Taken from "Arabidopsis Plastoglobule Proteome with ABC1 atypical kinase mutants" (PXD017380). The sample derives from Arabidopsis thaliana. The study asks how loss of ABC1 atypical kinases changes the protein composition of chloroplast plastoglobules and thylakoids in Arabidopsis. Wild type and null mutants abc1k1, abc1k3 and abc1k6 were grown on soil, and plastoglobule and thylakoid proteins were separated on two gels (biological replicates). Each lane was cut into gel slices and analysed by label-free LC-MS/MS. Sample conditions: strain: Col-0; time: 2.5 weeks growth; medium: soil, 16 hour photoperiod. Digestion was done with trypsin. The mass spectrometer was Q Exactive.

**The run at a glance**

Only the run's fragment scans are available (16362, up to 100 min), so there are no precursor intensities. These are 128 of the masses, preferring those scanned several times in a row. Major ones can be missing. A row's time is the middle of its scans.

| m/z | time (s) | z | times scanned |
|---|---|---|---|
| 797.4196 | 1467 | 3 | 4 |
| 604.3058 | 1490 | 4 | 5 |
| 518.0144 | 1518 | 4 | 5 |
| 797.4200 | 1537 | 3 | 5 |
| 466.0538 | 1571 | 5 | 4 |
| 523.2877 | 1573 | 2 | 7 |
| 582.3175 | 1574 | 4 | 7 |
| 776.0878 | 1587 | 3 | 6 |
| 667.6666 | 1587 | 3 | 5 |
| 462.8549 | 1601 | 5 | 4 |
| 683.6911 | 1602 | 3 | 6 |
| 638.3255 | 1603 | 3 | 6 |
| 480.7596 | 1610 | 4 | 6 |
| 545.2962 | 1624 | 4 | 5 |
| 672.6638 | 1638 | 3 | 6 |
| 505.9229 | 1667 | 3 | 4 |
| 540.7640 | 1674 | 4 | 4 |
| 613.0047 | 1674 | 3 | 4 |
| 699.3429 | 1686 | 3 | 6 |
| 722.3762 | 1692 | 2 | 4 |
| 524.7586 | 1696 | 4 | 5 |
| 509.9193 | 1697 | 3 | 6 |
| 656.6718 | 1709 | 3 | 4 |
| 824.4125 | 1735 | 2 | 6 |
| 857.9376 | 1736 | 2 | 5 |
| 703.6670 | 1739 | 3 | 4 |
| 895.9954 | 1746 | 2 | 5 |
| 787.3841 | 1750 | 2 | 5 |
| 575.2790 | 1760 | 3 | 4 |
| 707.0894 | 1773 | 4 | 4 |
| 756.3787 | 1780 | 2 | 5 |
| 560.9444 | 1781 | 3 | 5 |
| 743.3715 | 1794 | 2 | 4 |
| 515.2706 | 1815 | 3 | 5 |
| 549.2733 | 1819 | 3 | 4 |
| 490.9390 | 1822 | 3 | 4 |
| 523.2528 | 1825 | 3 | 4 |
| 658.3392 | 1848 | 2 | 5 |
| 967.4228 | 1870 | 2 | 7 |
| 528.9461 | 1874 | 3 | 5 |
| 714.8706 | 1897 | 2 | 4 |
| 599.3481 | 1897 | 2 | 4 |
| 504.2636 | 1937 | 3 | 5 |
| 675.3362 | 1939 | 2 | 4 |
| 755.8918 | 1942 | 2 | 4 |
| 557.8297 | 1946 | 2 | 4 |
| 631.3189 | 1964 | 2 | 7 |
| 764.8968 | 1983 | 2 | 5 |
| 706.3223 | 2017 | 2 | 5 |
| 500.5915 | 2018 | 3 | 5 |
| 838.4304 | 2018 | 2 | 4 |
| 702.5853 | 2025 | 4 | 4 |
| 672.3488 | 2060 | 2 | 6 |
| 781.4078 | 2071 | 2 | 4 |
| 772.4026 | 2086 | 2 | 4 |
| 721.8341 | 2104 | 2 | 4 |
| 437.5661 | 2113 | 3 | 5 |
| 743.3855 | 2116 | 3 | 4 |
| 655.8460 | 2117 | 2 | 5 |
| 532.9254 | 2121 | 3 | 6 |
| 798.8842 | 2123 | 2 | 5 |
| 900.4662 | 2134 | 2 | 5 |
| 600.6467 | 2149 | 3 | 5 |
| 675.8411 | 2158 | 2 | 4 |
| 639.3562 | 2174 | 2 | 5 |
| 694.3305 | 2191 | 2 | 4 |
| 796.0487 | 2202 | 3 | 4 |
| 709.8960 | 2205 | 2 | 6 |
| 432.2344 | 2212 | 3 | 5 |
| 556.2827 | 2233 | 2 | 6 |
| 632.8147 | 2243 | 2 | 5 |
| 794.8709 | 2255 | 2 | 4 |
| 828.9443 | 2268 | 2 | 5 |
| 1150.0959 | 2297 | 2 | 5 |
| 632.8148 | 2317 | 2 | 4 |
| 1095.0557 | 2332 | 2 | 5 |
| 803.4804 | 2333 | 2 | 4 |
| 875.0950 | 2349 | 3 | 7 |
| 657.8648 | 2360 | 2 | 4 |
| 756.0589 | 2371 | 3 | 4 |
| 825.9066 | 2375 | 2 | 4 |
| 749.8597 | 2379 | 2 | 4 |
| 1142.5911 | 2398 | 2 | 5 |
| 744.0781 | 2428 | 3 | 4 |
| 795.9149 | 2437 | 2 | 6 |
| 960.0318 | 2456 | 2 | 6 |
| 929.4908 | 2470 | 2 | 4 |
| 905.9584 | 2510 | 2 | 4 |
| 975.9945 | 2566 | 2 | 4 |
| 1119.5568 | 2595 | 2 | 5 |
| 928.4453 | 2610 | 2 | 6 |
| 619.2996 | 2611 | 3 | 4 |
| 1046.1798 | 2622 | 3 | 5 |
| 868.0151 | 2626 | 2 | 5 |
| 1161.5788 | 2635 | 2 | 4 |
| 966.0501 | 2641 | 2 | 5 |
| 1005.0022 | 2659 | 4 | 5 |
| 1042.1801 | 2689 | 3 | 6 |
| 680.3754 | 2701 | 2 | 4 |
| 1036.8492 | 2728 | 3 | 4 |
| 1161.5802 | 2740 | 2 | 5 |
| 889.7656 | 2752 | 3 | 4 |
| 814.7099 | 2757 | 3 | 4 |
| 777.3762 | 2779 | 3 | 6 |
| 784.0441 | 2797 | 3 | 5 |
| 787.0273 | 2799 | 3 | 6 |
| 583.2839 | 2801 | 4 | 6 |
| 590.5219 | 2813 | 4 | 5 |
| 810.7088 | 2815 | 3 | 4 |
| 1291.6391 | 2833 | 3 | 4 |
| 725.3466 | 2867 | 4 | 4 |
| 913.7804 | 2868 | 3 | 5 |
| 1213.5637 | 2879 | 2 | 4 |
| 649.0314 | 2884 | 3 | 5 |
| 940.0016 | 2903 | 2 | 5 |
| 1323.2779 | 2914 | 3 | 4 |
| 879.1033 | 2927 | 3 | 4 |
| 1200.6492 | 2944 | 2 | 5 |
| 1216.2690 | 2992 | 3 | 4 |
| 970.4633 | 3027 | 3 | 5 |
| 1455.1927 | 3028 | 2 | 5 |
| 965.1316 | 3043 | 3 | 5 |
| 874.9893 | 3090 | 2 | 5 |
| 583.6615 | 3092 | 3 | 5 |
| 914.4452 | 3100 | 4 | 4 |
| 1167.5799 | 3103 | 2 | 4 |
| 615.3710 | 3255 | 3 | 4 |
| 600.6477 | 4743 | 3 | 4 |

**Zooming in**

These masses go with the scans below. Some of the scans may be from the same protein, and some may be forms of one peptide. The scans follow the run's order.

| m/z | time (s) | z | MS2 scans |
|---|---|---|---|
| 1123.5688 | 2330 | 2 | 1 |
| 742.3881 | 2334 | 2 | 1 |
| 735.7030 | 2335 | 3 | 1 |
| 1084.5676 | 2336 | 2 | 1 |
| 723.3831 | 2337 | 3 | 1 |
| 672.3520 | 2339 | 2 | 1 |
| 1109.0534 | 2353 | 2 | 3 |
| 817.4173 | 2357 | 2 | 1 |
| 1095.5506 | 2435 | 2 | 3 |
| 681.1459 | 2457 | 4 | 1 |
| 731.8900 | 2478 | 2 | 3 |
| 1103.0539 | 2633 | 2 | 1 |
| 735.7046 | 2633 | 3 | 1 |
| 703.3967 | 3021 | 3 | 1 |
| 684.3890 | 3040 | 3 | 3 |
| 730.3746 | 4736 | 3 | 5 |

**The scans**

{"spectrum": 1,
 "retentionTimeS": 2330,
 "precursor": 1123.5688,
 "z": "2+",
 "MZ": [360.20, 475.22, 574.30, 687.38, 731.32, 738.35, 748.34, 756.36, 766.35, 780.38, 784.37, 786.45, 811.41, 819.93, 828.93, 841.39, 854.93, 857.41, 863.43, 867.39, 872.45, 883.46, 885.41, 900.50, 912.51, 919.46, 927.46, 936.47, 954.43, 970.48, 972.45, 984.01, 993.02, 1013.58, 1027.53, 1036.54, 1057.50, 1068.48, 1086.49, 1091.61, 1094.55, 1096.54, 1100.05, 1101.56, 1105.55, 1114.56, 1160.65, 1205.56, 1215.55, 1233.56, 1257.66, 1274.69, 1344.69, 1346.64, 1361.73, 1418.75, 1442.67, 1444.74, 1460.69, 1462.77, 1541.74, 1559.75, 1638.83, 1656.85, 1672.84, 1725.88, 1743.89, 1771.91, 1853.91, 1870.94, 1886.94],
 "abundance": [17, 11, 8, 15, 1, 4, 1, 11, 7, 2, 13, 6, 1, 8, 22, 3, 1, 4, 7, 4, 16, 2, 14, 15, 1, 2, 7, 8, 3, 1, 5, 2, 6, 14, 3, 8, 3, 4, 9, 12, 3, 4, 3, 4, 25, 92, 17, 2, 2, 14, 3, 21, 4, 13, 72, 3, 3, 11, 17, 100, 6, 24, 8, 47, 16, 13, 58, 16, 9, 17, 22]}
Peak identities: y3 +ANR 360.20, y5 +VD 574.30, y6 +L 687.38, y7 +V 786.45, y8 +N 900.50, y9 +L 1013.58, y10 +F 1160.65, y11 +N 1274.69, y12 +S 1361.73, y13 +T 1462.77, y14 +H[Carbamidomethyl] 1656.85, y14^2 828.93, y15 +S 1743.89, y15^2 872.45, y16^2 +Q 936.47, y17^2 +L 993.02, y18^2 +S 1036.54, b7 784.37, b8 +T 885.41, b9 +S 972.45, b10 +N 1086.49, b11 +F 1233.56, b12 +L 1346.64, b13 +N 1460.69, b14 +V 1559.75, b14^2 780.38, b15 +L 1672.84, b16 +V 1771.91, b17 +D 1886.94, y8-NH3 883.46, y11-NH3 1257.66, y12-NH3 1344.69, y14-H2O 1638.83, y14-H2O^2 819.93, y15-H2O 1725.88, y15-H2O^2 863.43, y17-H2O^2 984.01, y18-H2O^2 1027.53, b7-H2O 766.35, b9-H2O 954.43, b10-H2O 1068.48, b11-H2O 1215.55, b13-H2O 1442.67, b14-H2O 1541.74, b18-H2O^2 970.48, a7 756.36, a8 857.41, a11 1205.56, precursor-H2O^2 1114.56
Ranked matches:
* SSSLQSH[Carbamidomethyl]TSNFLNVLVDANR - 90%
Source protein: ATP synthase subunit delta, chloroplastic (ATPD, Q9SSS9)

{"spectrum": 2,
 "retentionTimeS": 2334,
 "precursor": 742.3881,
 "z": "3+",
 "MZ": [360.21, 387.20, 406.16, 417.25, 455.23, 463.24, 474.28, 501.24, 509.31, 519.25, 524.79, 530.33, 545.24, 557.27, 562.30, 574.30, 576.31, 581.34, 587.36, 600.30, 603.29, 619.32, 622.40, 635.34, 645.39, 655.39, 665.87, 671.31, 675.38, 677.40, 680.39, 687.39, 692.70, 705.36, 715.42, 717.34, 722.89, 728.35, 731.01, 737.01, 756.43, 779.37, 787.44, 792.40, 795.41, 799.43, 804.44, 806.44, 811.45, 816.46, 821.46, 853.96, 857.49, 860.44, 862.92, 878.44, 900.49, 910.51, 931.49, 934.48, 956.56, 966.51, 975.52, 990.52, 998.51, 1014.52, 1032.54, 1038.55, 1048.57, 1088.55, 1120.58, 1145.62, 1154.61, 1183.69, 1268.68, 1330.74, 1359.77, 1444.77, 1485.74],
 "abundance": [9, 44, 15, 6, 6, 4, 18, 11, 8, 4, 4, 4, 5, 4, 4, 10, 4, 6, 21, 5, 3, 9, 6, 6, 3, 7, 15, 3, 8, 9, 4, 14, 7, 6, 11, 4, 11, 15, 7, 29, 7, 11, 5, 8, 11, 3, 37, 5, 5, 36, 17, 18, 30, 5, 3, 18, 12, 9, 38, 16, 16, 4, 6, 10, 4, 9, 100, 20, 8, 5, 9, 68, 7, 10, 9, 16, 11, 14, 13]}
Peak identities: y4 474.28, y5 +L 587.36, y6 +Q 715.42, y7 +T 816.46, y8 +D 931.49, y9 +T 1032.54, y10 +L 1145.62, y11 +K[Carbamidomethyl] 1330.74, y11^2 665.87, y12 +N 1444.77, y12^2 722.89, y13^2 +Y 804.44, y14^2 +V 853.96, y15^2 +L 910.51, y17^2 +FE 1048.57, b3 +EFE 406.16, b4 +L 519.25, b11^2 705.36, y7-NH3 799.43, y9-H2O 1014.52, y13-H2O^2 795.41, y16-NH3^2 966.51, b4-H2O 501.24, b5-H2O 600.30, internal-VYNK[Carbamidomethyl] 562.30
Ranked matches:
* EFELVYNK[Carbamidomethyl]LTDTQLAEVR - 90%
Source protein: ATP synthase subunit delta, chloroplastic (ATPD, Q9SSS9)

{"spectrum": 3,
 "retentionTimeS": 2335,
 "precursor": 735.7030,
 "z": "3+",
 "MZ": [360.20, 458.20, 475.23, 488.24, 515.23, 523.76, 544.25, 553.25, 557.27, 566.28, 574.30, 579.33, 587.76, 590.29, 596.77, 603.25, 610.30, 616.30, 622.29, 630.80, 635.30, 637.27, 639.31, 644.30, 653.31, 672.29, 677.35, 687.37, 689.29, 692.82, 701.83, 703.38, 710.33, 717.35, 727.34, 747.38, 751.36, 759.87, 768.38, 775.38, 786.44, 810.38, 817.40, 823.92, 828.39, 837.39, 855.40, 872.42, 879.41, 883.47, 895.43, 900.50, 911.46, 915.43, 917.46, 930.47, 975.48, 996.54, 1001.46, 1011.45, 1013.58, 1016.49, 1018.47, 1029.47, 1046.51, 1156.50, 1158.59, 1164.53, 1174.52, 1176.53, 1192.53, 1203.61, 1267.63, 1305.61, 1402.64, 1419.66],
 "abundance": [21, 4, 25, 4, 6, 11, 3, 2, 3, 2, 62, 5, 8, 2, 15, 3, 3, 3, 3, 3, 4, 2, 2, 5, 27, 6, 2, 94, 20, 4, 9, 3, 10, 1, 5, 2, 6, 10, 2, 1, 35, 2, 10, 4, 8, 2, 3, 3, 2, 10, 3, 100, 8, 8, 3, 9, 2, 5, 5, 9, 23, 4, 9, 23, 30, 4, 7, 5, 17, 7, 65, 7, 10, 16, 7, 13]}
Peak identities: none made
Ranked matches: no peptide assigned

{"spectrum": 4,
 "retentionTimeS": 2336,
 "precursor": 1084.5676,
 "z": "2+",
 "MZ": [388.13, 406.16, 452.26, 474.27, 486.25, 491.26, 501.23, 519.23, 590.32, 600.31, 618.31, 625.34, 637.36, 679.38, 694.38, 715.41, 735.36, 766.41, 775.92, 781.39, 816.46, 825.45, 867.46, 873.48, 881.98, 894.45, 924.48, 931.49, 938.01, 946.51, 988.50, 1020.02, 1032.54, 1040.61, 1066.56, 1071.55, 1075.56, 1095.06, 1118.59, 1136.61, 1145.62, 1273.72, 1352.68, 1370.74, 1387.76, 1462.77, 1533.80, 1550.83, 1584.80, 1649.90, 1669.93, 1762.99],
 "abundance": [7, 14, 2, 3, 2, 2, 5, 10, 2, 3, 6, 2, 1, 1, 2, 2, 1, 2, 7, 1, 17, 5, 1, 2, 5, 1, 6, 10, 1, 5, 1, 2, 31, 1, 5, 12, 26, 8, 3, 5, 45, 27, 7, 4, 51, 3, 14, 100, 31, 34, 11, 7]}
Compared with scan 2, this peptide measures about 57.02 Da lighter. Recurring here: that scan's b3, y4, y6, y7, y8, y9 and y10. Shifted by that mass, divided by the ion's charge: scan 2's y11 to 1273.72, y11^2 to 637.36, y12 to 1387.76, y12^2 to 694.38, y13^2 to 775.92.
Peak identities: y4 474.27, y6 +QL 715.41, y7 +T 816.46, y8 +D 931.49, y9 +T 1032.54, y10 +L 1145.62, y11 +K 1273.72, y11^2 637.36, y12 +N 1387.76, y12^2 694.38, y13 +Y 1550.83, y13^2 775.92, y14 +V 1649.90, y14^2 825.45, y15 +L 1762.99, y15^2 881.98, y16^2 +E 946.51, b3 +EFE 406.16, b5 +LV 618.31, b6 +Y 781.39, b9 +NKL 1136.61, b11 +TD 1352.68, y12-NH3 1370.74, y13-NH3 1533.80, y15-NH3^2 873.48, y16-NH3^2 938.01, b4-H2O 501.23, b5-H2O 600.31, b9-H2O 1118.59, b17-H2O^2 988.50, precursor-H2O^2 1075.56
Ranked matches:
* EFELVYNKLTDTQLAEVR - 99%
Source protein: ATP synthase subunit delta, chloroplastic (ATPD, Q9SSS9)

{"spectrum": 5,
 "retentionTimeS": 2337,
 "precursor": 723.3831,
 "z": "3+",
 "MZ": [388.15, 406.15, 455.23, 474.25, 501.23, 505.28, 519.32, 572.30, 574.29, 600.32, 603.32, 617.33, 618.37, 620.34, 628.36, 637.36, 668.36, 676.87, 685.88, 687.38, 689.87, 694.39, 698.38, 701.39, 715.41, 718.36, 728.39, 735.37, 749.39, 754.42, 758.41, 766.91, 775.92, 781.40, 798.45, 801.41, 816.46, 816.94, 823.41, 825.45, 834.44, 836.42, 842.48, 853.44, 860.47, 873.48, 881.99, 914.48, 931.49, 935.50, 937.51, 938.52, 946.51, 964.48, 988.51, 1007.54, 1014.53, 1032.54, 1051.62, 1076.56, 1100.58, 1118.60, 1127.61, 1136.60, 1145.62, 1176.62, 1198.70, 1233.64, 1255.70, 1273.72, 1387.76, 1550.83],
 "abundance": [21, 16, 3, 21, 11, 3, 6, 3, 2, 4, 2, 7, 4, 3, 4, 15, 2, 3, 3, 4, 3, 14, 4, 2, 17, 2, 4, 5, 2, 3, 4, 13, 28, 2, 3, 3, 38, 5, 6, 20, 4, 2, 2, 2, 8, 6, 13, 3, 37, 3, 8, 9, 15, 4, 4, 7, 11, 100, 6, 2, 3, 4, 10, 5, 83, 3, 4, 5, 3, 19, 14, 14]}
The same neutral mass as scan 4, in a different charge state and at about the same time. Recurring here: scan 4's y11^2, y12, y12^2, y13, y13^2, y14^2, y15^2 and y16^2.
Peak identities: y6 715.41, y7 +T 816.46, y8 +D 931.49, y9 +T 1032.54, y10 +L 1145.62, y11 +K 1273.72, y11^2 637.36, y12 +N 1387.76, y12^2 694.39, y13 +Y 1550.83, y13^2 775.92, y14^2 +V 825.45, y15^2 +L 881.99, y16^2 +E 946.51, b9 1136.60, y6-NH3 698.38, y7-H2O 798.45, y9-H2O 1014.53, y10-H2O 1127.61, y11-H2O 1255.70, y11-H2O^2 628.36, y13-H2O^2 766.91, y14-NH3^2 816.94, y15-NH3^2 873.48, y16-H2O^2 937.51, b4-H2O 501.23, b9-H2O 1118.60, b12-H2O^2 718.36, b17-H2O^2 988.51
Ranked matches:
* EFELVYNKLTDTQLAEVR - 99%
Source protein: ATP synthase subunit delta, chloroplastic (ATPD, Q9SSS9)

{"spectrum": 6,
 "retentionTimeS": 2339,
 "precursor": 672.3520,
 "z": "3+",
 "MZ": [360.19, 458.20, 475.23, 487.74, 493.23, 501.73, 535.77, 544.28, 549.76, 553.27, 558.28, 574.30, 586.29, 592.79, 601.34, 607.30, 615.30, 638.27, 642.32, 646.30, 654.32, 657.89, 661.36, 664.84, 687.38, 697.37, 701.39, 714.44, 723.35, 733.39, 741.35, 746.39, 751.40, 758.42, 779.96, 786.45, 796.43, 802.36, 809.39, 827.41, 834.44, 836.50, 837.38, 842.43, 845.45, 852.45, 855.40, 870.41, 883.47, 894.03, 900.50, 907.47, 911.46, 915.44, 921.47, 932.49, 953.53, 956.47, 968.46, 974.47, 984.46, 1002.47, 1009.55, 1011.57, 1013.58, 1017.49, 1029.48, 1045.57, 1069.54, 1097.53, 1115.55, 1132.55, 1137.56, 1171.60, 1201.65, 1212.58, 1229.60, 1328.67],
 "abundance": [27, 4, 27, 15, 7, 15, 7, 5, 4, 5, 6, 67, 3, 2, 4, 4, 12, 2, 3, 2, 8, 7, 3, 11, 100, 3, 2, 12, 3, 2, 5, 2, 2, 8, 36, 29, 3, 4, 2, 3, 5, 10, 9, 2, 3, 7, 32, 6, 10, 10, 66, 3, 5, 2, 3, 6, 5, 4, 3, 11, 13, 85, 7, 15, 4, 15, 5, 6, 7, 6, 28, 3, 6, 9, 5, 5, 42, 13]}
Compared with scan 1, this peptide measures about 231.09 Da lighter. The peaks in common include scan 1's y5, y6, y7, y8 and y9. Moved by the same mass: scan 1's b7 to 553.27 (b5 here), b8 to 654.32 (b6 here), b9 to 741.35 (b7 here), b10 to 855.40 (b8 here), b11 to 1002.47 (b9 here).
Peak identities: y4 475.23, y5 +V 574.30, y6 +L 687.38, y7 +V 786.45, y8 +N 900.50, y9 +L 1013.58, b5 553.27, b6 +T 654.32, b7 +S 741.35, b8 +N 855.40, b9 +F 1002.47, b9^2 501.73, b10 +L 1115.55, b10^2 558.28, b11 +N 1229.60, b11^2 615.30, b12 +V 1328.67, b12^2 664.84, y4-NH3 458.20, y8-NH3 883.47, b7-H2O 723.35, b8-H2O 837.38, b9-H2O 984.46, b9-NH3^2 493.23, b10-H2O 1097.53, b10-NH3^2 549.76, b11-NH3 1212.58, a8 827.41, a9 974.47
Ranked matches:
* SLQSHTSNFLNVLVDANR - 99%
Source protein: ATP synthase subunit delta, chloroplastic (ATPD, Q9SSS9)

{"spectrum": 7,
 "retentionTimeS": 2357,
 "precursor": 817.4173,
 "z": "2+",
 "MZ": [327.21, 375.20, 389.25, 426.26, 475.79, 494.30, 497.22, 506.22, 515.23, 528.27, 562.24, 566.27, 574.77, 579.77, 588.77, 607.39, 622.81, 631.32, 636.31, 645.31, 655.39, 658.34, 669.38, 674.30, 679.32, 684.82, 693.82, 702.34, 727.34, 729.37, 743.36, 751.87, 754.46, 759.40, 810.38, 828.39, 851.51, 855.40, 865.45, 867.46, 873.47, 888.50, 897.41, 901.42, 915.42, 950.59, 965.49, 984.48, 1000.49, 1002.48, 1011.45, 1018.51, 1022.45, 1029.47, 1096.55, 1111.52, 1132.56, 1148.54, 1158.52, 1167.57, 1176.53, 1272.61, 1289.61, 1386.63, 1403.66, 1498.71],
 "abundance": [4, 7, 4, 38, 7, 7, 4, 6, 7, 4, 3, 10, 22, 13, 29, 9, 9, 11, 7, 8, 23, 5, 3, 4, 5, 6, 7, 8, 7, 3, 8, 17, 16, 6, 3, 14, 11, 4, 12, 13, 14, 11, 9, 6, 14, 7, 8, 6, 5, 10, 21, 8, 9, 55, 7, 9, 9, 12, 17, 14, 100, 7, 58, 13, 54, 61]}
Peak identities: b7 727.34, b8 +T 828.39, b9 +S 915.42, b10 +N 1029.47, b10^2 515.23, b11 +F 1176.53, b11^2 588.77, b12 +L 1289.61, b12^2 645.31, b13 +N 1403.66, b13^2 702.34, b14^2 +V 751.87, y3-H2O 327.21, b8-H2O 810.38, b9-H2O 897.41, b10-H2O 1011.45, b10-H2O^2 506.22, b11-H2O 1158.52, b11-H2O^2 579.77, b12-H2O^2 636.31, b13-NH3 1386.63, b13-NH3^2 693.82, b14-NH3^2 743.36, a11 1148.54
Ranked matches:
* SSSLQSHTSNFLNVL - 98%
Source protein: ATP synthase subunit delta, chloroplastic (ATPD, Q9SSS9)

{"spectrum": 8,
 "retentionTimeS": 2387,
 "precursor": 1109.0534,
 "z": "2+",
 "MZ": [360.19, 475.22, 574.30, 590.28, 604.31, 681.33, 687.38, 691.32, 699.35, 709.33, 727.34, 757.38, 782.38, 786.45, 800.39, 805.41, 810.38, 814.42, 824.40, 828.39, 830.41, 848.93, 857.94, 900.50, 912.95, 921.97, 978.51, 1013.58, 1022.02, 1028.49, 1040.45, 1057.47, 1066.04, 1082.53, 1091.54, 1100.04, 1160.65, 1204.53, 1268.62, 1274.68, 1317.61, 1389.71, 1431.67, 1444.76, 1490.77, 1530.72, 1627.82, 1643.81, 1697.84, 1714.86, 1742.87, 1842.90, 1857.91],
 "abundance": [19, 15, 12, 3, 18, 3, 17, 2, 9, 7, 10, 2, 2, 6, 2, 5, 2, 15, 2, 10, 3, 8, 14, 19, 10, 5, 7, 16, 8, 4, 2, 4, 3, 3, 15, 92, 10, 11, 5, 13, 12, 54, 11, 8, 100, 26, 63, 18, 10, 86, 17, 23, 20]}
Against scan 1, this peptide measures about 29.03 Da lighter. The peaks in common include scan 1's y5, y6, y7, y8, y9, y10 and y11. Shifted by that mass: scan 1's b10 to 1057.47, b11 to 1204.53, b12 to 1317.61, b13 to 1431.67, b14 to 1530.72.
Peak identities: y4 475.22, y5 +V 574.30, y6 +L 687.38, y7 +V 786.45, y8 +N 900.50, y9 +L 1013.58, y10 +F 1160.65, y11 +N 1274.68, y12 +S[Formyl] 1389.71, y13 +T 1490.77, y14 +H 1627.82, y14^2 814.42, y15 +S 1714.86, y15^2 857.94, y16 +Q 1842.90, y16^2 921.97, y17^2 +L 978.51, y18^2 +S 1022.02, b6 590.28, b7 +H 727.34, b8 +T 828.39, b10 +S[Formyl]N 1057.47, b11 +F 1204.53, b12 +L 1317.61, b13 +N 1431.67, b14 +V 1530.72, b15 +L 1643.81, b16 +V 1742.87, b17 +D 1857.91, y14-H2O^2 805.41, y15-NH3 1697.84, y15-H2O^2 848.93, y16-H2O^2 912.95, b7-H2O 709.33, b8-H2O 810.38, precursor-H2O^2 1100.04
Ranked matches:
* SSSLQSHTS[Formyl]NFLNVLVDANR - 90%
Source protein: ATP synthase subunit delta, chloroplastic (ATPD, Q9SSS9)

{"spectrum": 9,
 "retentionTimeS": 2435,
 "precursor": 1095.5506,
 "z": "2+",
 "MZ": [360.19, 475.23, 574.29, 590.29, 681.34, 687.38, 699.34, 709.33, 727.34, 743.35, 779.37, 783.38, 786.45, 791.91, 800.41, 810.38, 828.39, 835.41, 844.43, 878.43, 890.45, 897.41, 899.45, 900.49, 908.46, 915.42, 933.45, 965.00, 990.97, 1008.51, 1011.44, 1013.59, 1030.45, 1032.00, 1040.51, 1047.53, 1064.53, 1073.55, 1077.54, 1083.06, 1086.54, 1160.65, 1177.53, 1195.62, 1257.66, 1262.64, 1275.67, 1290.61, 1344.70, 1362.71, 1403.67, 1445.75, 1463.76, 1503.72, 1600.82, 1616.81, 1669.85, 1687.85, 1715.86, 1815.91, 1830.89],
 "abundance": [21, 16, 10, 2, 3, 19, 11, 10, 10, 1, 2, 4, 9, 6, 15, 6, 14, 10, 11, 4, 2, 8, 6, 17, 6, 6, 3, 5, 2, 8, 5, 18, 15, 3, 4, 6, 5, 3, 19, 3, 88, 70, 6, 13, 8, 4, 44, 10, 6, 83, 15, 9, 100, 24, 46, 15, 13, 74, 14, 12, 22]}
Against scan 1, this peptide measures about 56.04 Da lighter. Recurring here: scan 1's y5, y6, y7, y8, y9 and y10. Moved by the same mass: that scan's b10 to 1030.45, b11 to 1177.53, b12 to 1290.61, b14 to 1503.72, b15 to 1616.81.
Peak identities: y4 475.23, y5 +V 574.29, y6 +L 687.38, y7 +V 786.45, y8 +N 900.49, y9 +L 1013.59, y10 +F 1160.65, y11 +N[Deamidated] 1275.67, y12 +S 1362.71, y13 +T 1463.76, y14 +H 1600.82, y15 +S 1687.85, y15^2 844.43, y16 +Q 1815.91, y16^2 908.46, y17^2 +L 965.00, b6 590.29, b7 +H 727.34, b8 +T 828.39, b9 +S 915.42, b10 +N[Deamidated] 1030.45, b11 +F 1177.53, b12 +L 1290.61, b14 +NV 1503.72, b15 +L 1616.81, b16 +V 1715.86, b17 +D 1830.89, b19^2 +AN 1008.51, y11-H2O 1257.66, y12-H2O 1344.70, y13-H2O 1445.75, y14-H2O^2 791.91, y15-H2O 1669.85, y15-H2O^2 835.41, y16-H2O^2 899.45, b7-H2O 709.33, b8-H2O 810.38, b9-H2O 897.41, b14-H2O^2 743.35, a7 699.34, precursor-H2O^2 1086.54
Ranked matches:
* SSSLQSHTSN[Deamidated]FLNVLVDANR - 99%
Source protein: ATP synthase subunit delta, chloroplastic (ATPD, Q9SSS9)

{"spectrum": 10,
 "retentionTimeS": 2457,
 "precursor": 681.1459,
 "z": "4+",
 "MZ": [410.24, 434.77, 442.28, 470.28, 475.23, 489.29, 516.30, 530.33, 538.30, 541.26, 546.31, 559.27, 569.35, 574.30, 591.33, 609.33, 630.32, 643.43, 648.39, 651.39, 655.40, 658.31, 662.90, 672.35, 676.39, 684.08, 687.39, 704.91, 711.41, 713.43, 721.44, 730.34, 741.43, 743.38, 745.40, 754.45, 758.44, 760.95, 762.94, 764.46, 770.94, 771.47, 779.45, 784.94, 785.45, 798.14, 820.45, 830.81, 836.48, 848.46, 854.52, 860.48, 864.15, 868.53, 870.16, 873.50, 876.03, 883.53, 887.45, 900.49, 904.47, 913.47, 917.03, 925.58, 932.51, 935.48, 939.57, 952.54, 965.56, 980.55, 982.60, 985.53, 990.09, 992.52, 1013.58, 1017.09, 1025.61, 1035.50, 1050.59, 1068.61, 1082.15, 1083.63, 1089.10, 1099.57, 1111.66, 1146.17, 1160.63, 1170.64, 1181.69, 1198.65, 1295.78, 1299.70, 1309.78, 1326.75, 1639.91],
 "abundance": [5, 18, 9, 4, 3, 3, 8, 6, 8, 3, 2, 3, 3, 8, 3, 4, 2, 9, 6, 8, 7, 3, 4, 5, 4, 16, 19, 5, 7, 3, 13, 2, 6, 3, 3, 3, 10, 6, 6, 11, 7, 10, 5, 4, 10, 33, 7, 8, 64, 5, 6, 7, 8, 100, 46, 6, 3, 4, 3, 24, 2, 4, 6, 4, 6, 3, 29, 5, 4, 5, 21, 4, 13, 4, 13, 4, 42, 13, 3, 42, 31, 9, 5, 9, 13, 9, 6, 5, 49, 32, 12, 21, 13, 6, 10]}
Peak identities: y5 530.33, y7 +QL 771.47, y8 +P 868.53, y8^2 434.77, y9 +A 939.57, y9^2 470.28, y10 +E 1068.61, y11 +L 1181.69, y12 +K 1309.78, y12^2 655.40, y16^2 876.03, y17^2 +V 925.58, y18^2 +E 990.09, y19^2 +A 1025.61, y19^3 684.08, y20^2 +L 1082.15, y21^2 +Q 1146.17, y21^3 764.46, y22^3 +T 798.14, y23^3 +D 836.48, y24^3 +T 870.16, b5 559.27, b6 +L 672.35, b7 +A 743.38, b14^2 770.94, y7-NH3 754.45, y10-H2O 1050.59, y19-NH3^2 1017.09, b5-H2O 541.26, internal-VRSV 442.28, internal-PQLAQ 538.30
Ranked matches:
* LTDTQLAEVRSVVKLEAPQLAQIAK - 99%
Source protein: ATP synthase subunit delta, chloroplastic (ATPD, Q9SSS9)

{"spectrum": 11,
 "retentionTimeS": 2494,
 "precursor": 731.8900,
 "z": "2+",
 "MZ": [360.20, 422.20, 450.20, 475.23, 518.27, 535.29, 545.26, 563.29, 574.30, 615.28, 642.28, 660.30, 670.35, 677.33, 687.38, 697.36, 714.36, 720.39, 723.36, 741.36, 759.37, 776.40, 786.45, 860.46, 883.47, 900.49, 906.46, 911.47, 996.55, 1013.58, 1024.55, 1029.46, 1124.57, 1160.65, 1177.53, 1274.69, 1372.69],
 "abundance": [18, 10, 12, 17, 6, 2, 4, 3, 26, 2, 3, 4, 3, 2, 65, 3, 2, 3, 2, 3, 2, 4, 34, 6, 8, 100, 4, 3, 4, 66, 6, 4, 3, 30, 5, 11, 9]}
Compared with scan 6, the neutral mass is about 552.27 Da lighter. The peaks in common include that scan's y4, y5, y6, y7, y8 and y9. Moved by the same mass: scan 6's b9 to 450.20 (b4 here), b10 to 563.29 (b5 here), b11 to 677.33 (b6 here), b12 to 776.40 (b7 here).
Peak identities: y3 +ANR 360.20, y4 +D 475.23, y5 +V 574.30, y6 +L 687.38, y7 +V 786.45, y8 +N 900.49, y9 +L 1013.58, y10 +F 1160.65, y11 +N 1274.69, b4 450.20, b5 +L 563.29, b6 +N 677.33, b7 +V 776.40, y6-NH3 670.35, y8-NH3 883.47, y9-NH3 996.55, b6-NH3 660.30, b7-NH3 759.37, a5 535.29
Ranked matches:
* TSNFLNVLVDANR - 99%
Source protein: ATP synthase subunit delta, chloroplastic (ATPD, Q9SSS9)

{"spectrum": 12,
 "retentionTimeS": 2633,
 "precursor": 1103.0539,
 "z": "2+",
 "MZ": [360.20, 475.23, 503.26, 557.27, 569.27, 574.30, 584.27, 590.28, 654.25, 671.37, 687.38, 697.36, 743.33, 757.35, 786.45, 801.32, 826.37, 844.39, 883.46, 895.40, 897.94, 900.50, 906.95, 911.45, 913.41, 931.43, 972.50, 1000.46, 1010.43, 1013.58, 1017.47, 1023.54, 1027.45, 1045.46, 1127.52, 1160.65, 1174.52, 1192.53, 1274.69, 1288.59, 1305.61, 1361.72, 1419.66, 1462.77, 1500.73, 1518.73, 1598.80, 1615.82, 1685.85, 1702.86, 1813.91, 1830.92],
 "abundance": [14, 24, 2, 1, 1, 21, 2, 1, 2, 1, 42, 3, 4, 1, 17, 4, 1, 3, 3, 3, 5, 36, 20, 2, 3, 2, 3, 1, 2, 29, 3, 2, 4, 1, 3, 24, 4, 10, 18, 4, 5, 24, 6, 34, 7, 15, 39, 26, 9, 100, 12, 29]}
Relative to scan 1, this peptide measures about 41.03 Da lighter. Shared peaks include that scan's y6, y7, y8, y9, y10, y11, y12 and y13. Shifted by that mass: that scan's b7 to 743.33, b8 to 844.39, b10 to 1045.46, b11 to 1192.53, b12 to 1305.61.
Peak identities: y3 +ANR 360.20, y4 +D 475.23, y5 +V 574.30, y6 +L 687.38, y7 +V 786.45, y8 +N 900.50, y9 +L 1013.58, y10 +F 1160.65, y11 +N 1274.69, y12 +S 1361.72, y13 +T 1462.77, y14 +H[Oxidation] 1615.82, y15 +S 1702.86, y16 +Q 1830.92, y17^2 +L 972.50, b6 590.28, b7 +H[Oxidation] 743.33, b8 +T 844.39, b10 +SN 1045.46, b11 +F 1192.53, b12 +L 1305.61, b13 +N 1419.66, b14 +V 1518.73, y5-NH3 557.27, y8-NH3 883.46, y14-NH3 1598.80, y15-NH3 1685.85, y16-NH3 1813.91, y16-H2O^2 906.95, b8-H2O 826.37, b9-H2O 913.41, b10-H2O 1027.45, b11-H2O 1174.52, b12-NH3 1288.59, b14-H2O 1500.73
Ranked matches:
* SSSLQSH[Oxidation]TSNFLNVLVDANR - 90%
Source protein: ATP synthase subunit delta, chloroplastic (ATPD, Q9SSS9)

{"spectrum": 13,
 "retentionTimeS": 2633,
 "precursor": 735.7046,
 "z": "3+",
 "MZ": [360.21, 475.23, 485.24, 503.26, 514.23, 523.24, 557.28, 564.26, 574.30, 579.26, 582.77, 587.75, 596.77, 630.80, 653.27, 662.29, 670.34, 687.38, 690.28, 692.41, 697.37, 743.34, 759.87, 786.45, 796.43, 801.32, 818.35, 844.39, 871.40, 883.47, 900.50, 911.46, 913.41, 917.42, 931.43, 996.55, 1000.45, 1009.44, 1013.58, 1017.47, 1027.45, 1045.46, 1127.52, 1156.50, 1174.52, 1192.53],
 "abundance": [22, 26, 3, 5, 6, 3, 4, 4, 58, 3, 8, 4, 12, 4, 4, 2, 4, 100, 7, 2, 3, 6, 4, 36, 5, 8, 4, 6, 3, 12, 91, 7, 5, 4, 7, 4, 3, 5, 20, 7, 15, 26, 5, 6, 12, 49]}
Same neutral mass as scan 12, in a different charge state and at about the same time. Shared peaks include scan 12's b10, b11, y4, y5, y6, y7, y8 and y9.
Peak identities: y4 475.23, y5 +V 574.30, y6 +L 687.38, y7 +V 786.45, y8 +N 900.50, y9 +L 1013.58, b5 503.26, b7 +SH[Oxidation] 743.34, b8 +T 844.39, b9 +S 931.43, b10 +N 1045.46, b10^2 523.24, b11 +F 1192.53, b11^2 596.77, b14^2 +LNV 759.87, y5-NH3 557.28, y8-NH3 883.47, y9-NH3 996.55, b5-H2O 485.24, b9-H2O 913.41, b10-H2O 1027.45, b10-H2O^2 514.23, b11-H2O 1174.52, b11-H2O^2 587.75, a10 1017.47
Ranked matches:
* SSSLQSH[Oxidation]TSNFLNVLVDANR - 70%
Source protein: ATP synthase subunit delta, chloroplastic (ATPD, Q9SSS9), if the peptide is right

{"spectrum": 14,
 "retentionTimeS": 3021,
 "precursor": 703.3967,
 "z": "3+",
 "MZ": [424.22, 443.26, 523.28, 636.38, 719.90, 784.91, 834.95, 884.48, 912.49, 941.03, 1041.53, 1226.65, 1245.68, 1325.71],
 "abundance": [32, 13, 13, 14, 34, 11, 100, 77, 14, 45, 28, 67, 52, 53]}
Peak identities: y3 +YNK 424.22, y4 +V 523.28, y5 +L 636.38, y7 +FE 912.49, y8 +E 1041.53, y9 +K[Carbamidomethyl] 1226.65, y10 +V 1325.71, y11^2 +I 719.90, y13^2 +TE 834.95, y14^2 +V 884.48, y15^2 +I 941.03
Ranked matches:
* INIVTEIVK[Carbamidomethyl]EFELVYNK - 75%
Source protein: ATP synthase subunit delta, chloroplastic (ATPD, Q9SSS9), if the peptide is right

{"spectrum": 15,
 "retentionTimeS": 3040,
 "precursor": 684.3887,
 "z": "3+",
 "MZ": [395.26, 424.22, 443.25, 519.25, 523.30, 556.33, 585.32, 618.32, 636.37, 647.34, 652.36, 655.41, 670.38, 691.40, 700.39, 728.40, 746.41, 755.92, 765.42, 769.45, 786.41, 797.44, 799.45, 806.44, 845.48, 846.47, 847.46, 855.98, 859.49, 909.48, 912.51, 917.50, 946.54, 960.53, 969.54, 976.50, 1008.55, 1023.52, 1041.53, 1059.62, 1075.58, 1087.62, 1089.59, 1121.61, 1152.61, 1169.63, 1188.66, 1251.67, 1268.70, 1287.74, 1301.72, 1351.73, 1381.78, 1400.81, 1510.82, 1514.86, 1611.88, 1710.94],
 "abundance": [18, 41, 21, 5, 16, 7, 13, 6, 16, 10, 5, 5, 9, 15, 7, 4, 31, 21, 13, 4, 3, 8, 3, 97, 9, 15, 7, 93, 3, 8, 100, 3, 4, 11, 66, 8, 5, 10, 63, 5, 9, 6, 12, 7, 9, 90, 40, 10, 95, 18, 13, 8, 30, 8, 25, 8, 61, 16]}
Peak identities: y4 523.30, y5 +L 636.37, y6 +E 765.42, y8 +EF 1041.53, y9 +K 1169.63, y9^2 585.32, y10 +V 1268.70, y11 +I 1381.78, y11^2 691.40, y12 +E 1510.82, y12^2 755.92, y13 +T 1611.88, y13^2 806.44, y14 +V 1710.94, y14^2 855.98, y15^2 +I 912.51, y16^2 +N 969.54, b6 670.38, y8-H2O 1023.52, y9-NH3 1152.61, y10-NH3 1251.67, y13-H2O^2 797.44, y14-NH3^2 847.46, y16-H2O^2 960.53, internal-EFEL 519.25
Ranked matches:
* INIVTEIVKEFELVYNK - 99%
Source protein: ATP synthase subunit delta, chloroplastic (ATPD, Q9SSS9)

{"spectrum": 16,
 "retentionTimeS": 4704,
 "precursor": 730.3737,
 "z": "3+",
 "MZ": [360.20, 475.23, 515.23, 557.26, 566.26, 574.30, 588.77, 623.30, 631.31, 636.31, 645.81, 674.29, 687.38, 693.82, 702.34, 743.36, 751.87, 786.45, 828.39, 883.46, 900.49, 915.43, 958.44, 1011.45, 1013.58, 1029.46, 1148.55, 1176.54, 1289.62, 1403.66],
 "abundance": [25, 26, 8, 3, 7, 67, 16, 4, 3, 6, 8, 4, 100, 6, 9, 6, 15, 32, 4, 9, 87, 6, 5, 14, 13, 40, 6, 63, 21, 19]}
Compared with scan 1, this peptide measures about 57.02 Da lighter. Recurring here: scan 1's y3, y5, y6, y7, y8 and y9. Moved by the same mass: scan 1's b8 to 828.39, b9 to 915.43, b10 to 1029.46, b11 to 1176.54, b12 to 1289.62.
Peak identities: y3 +ANR 360.20, y4 +D 475.23, y5 +V 574.30, y6 +L 687.38, y7 +V 786.45, y8 +N 900.49, y9 +L 1013.58, b8 828.39, b9 +S 915.43, b10 +N 1029.46, b10^2 515.23, b11 +F 1176.54, b11^2 588.77, b12 +L 1289.62, b13 +N 1403.66, b13^2 702.34, b14^2 +V 751.87, y8-NH3 883.46, b10-H2O 1011.45, b12-H2O^2 636.31, b13-NH3^2 693.82, b14-NH3^2 743.36, a11 1148.55
Ranked matches:
* SSSLQSHTSNFLNVLVDANR - 99%
Source protein: ATP synthase subunit delta, chloroplastic (ATPD, Q9SSS9)

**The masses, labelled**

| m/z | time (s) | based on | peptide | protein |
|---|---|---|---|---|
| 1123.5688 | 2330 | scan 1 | SSSLQSH[Carbamidomethyl]TSNFLNVLVDANR | ATPD |
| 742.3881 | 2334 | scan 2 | EFELVYNK[Carbamidomethyl]LTDTQLAEVR | ATPD |
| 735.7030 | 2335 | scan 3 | unassigned | - |
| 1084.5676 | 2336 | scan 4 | EFELVYNKLTDTQLAEVR | ATPD |
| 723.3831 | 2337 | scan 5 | EFELVYNKLTDTQLAEVR | ATPD |
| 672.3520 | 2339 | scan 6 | SLQSHTSNFLNVLVDANR | ATPD |
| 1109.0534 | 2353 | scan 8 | SSSLQSHTS[Formyl]NFLNVLVDANR | ATPD |
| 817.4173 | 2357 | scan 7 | SSSLQSHTSNFLNVL | ATPD |
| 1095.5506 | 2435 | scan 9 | SSSLQSHTSN[Deamidated]FLNVLVDANR | ATPD |
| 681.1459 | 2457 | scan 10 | LTDTQLAEVRSVVKLEAPQLAQIAK | ATPD |
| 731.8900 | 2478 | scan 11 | TSNFLNVLVDANR | ATPD |
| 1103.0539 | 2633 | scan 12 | SSSLQSH[Oxidation]TSNFLNVLVDANR | ATPD |
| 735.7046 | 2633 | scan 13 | SSSLQSH[Oxidation]TSNFLNVLVDANR (uncertain) | ATPD, if the peptide is right |
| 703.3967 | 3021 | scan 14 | INIVTEIVK[Carbamidomethyl]EFELVYNK (uncertain) | ATPD, if the peptide is right |
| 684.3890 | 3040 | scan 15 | INIVTEIVKEFELVYNK | ATPD |
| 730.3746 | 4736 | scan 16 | SSSLQSHTSNFLNVLVDANR | ATPD |

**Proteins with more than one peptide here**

- Scans 1, 2, 4, 5, 6, 7, 8, 9, 10, 11, 12, 15 and 16: 7 peptides of ATP synthase subunit delta, chloroplastic (ATPD, Q9SSS9). These scans cover residues 112-173 of its 234 residues. Scans 13 and 14 may belong here too.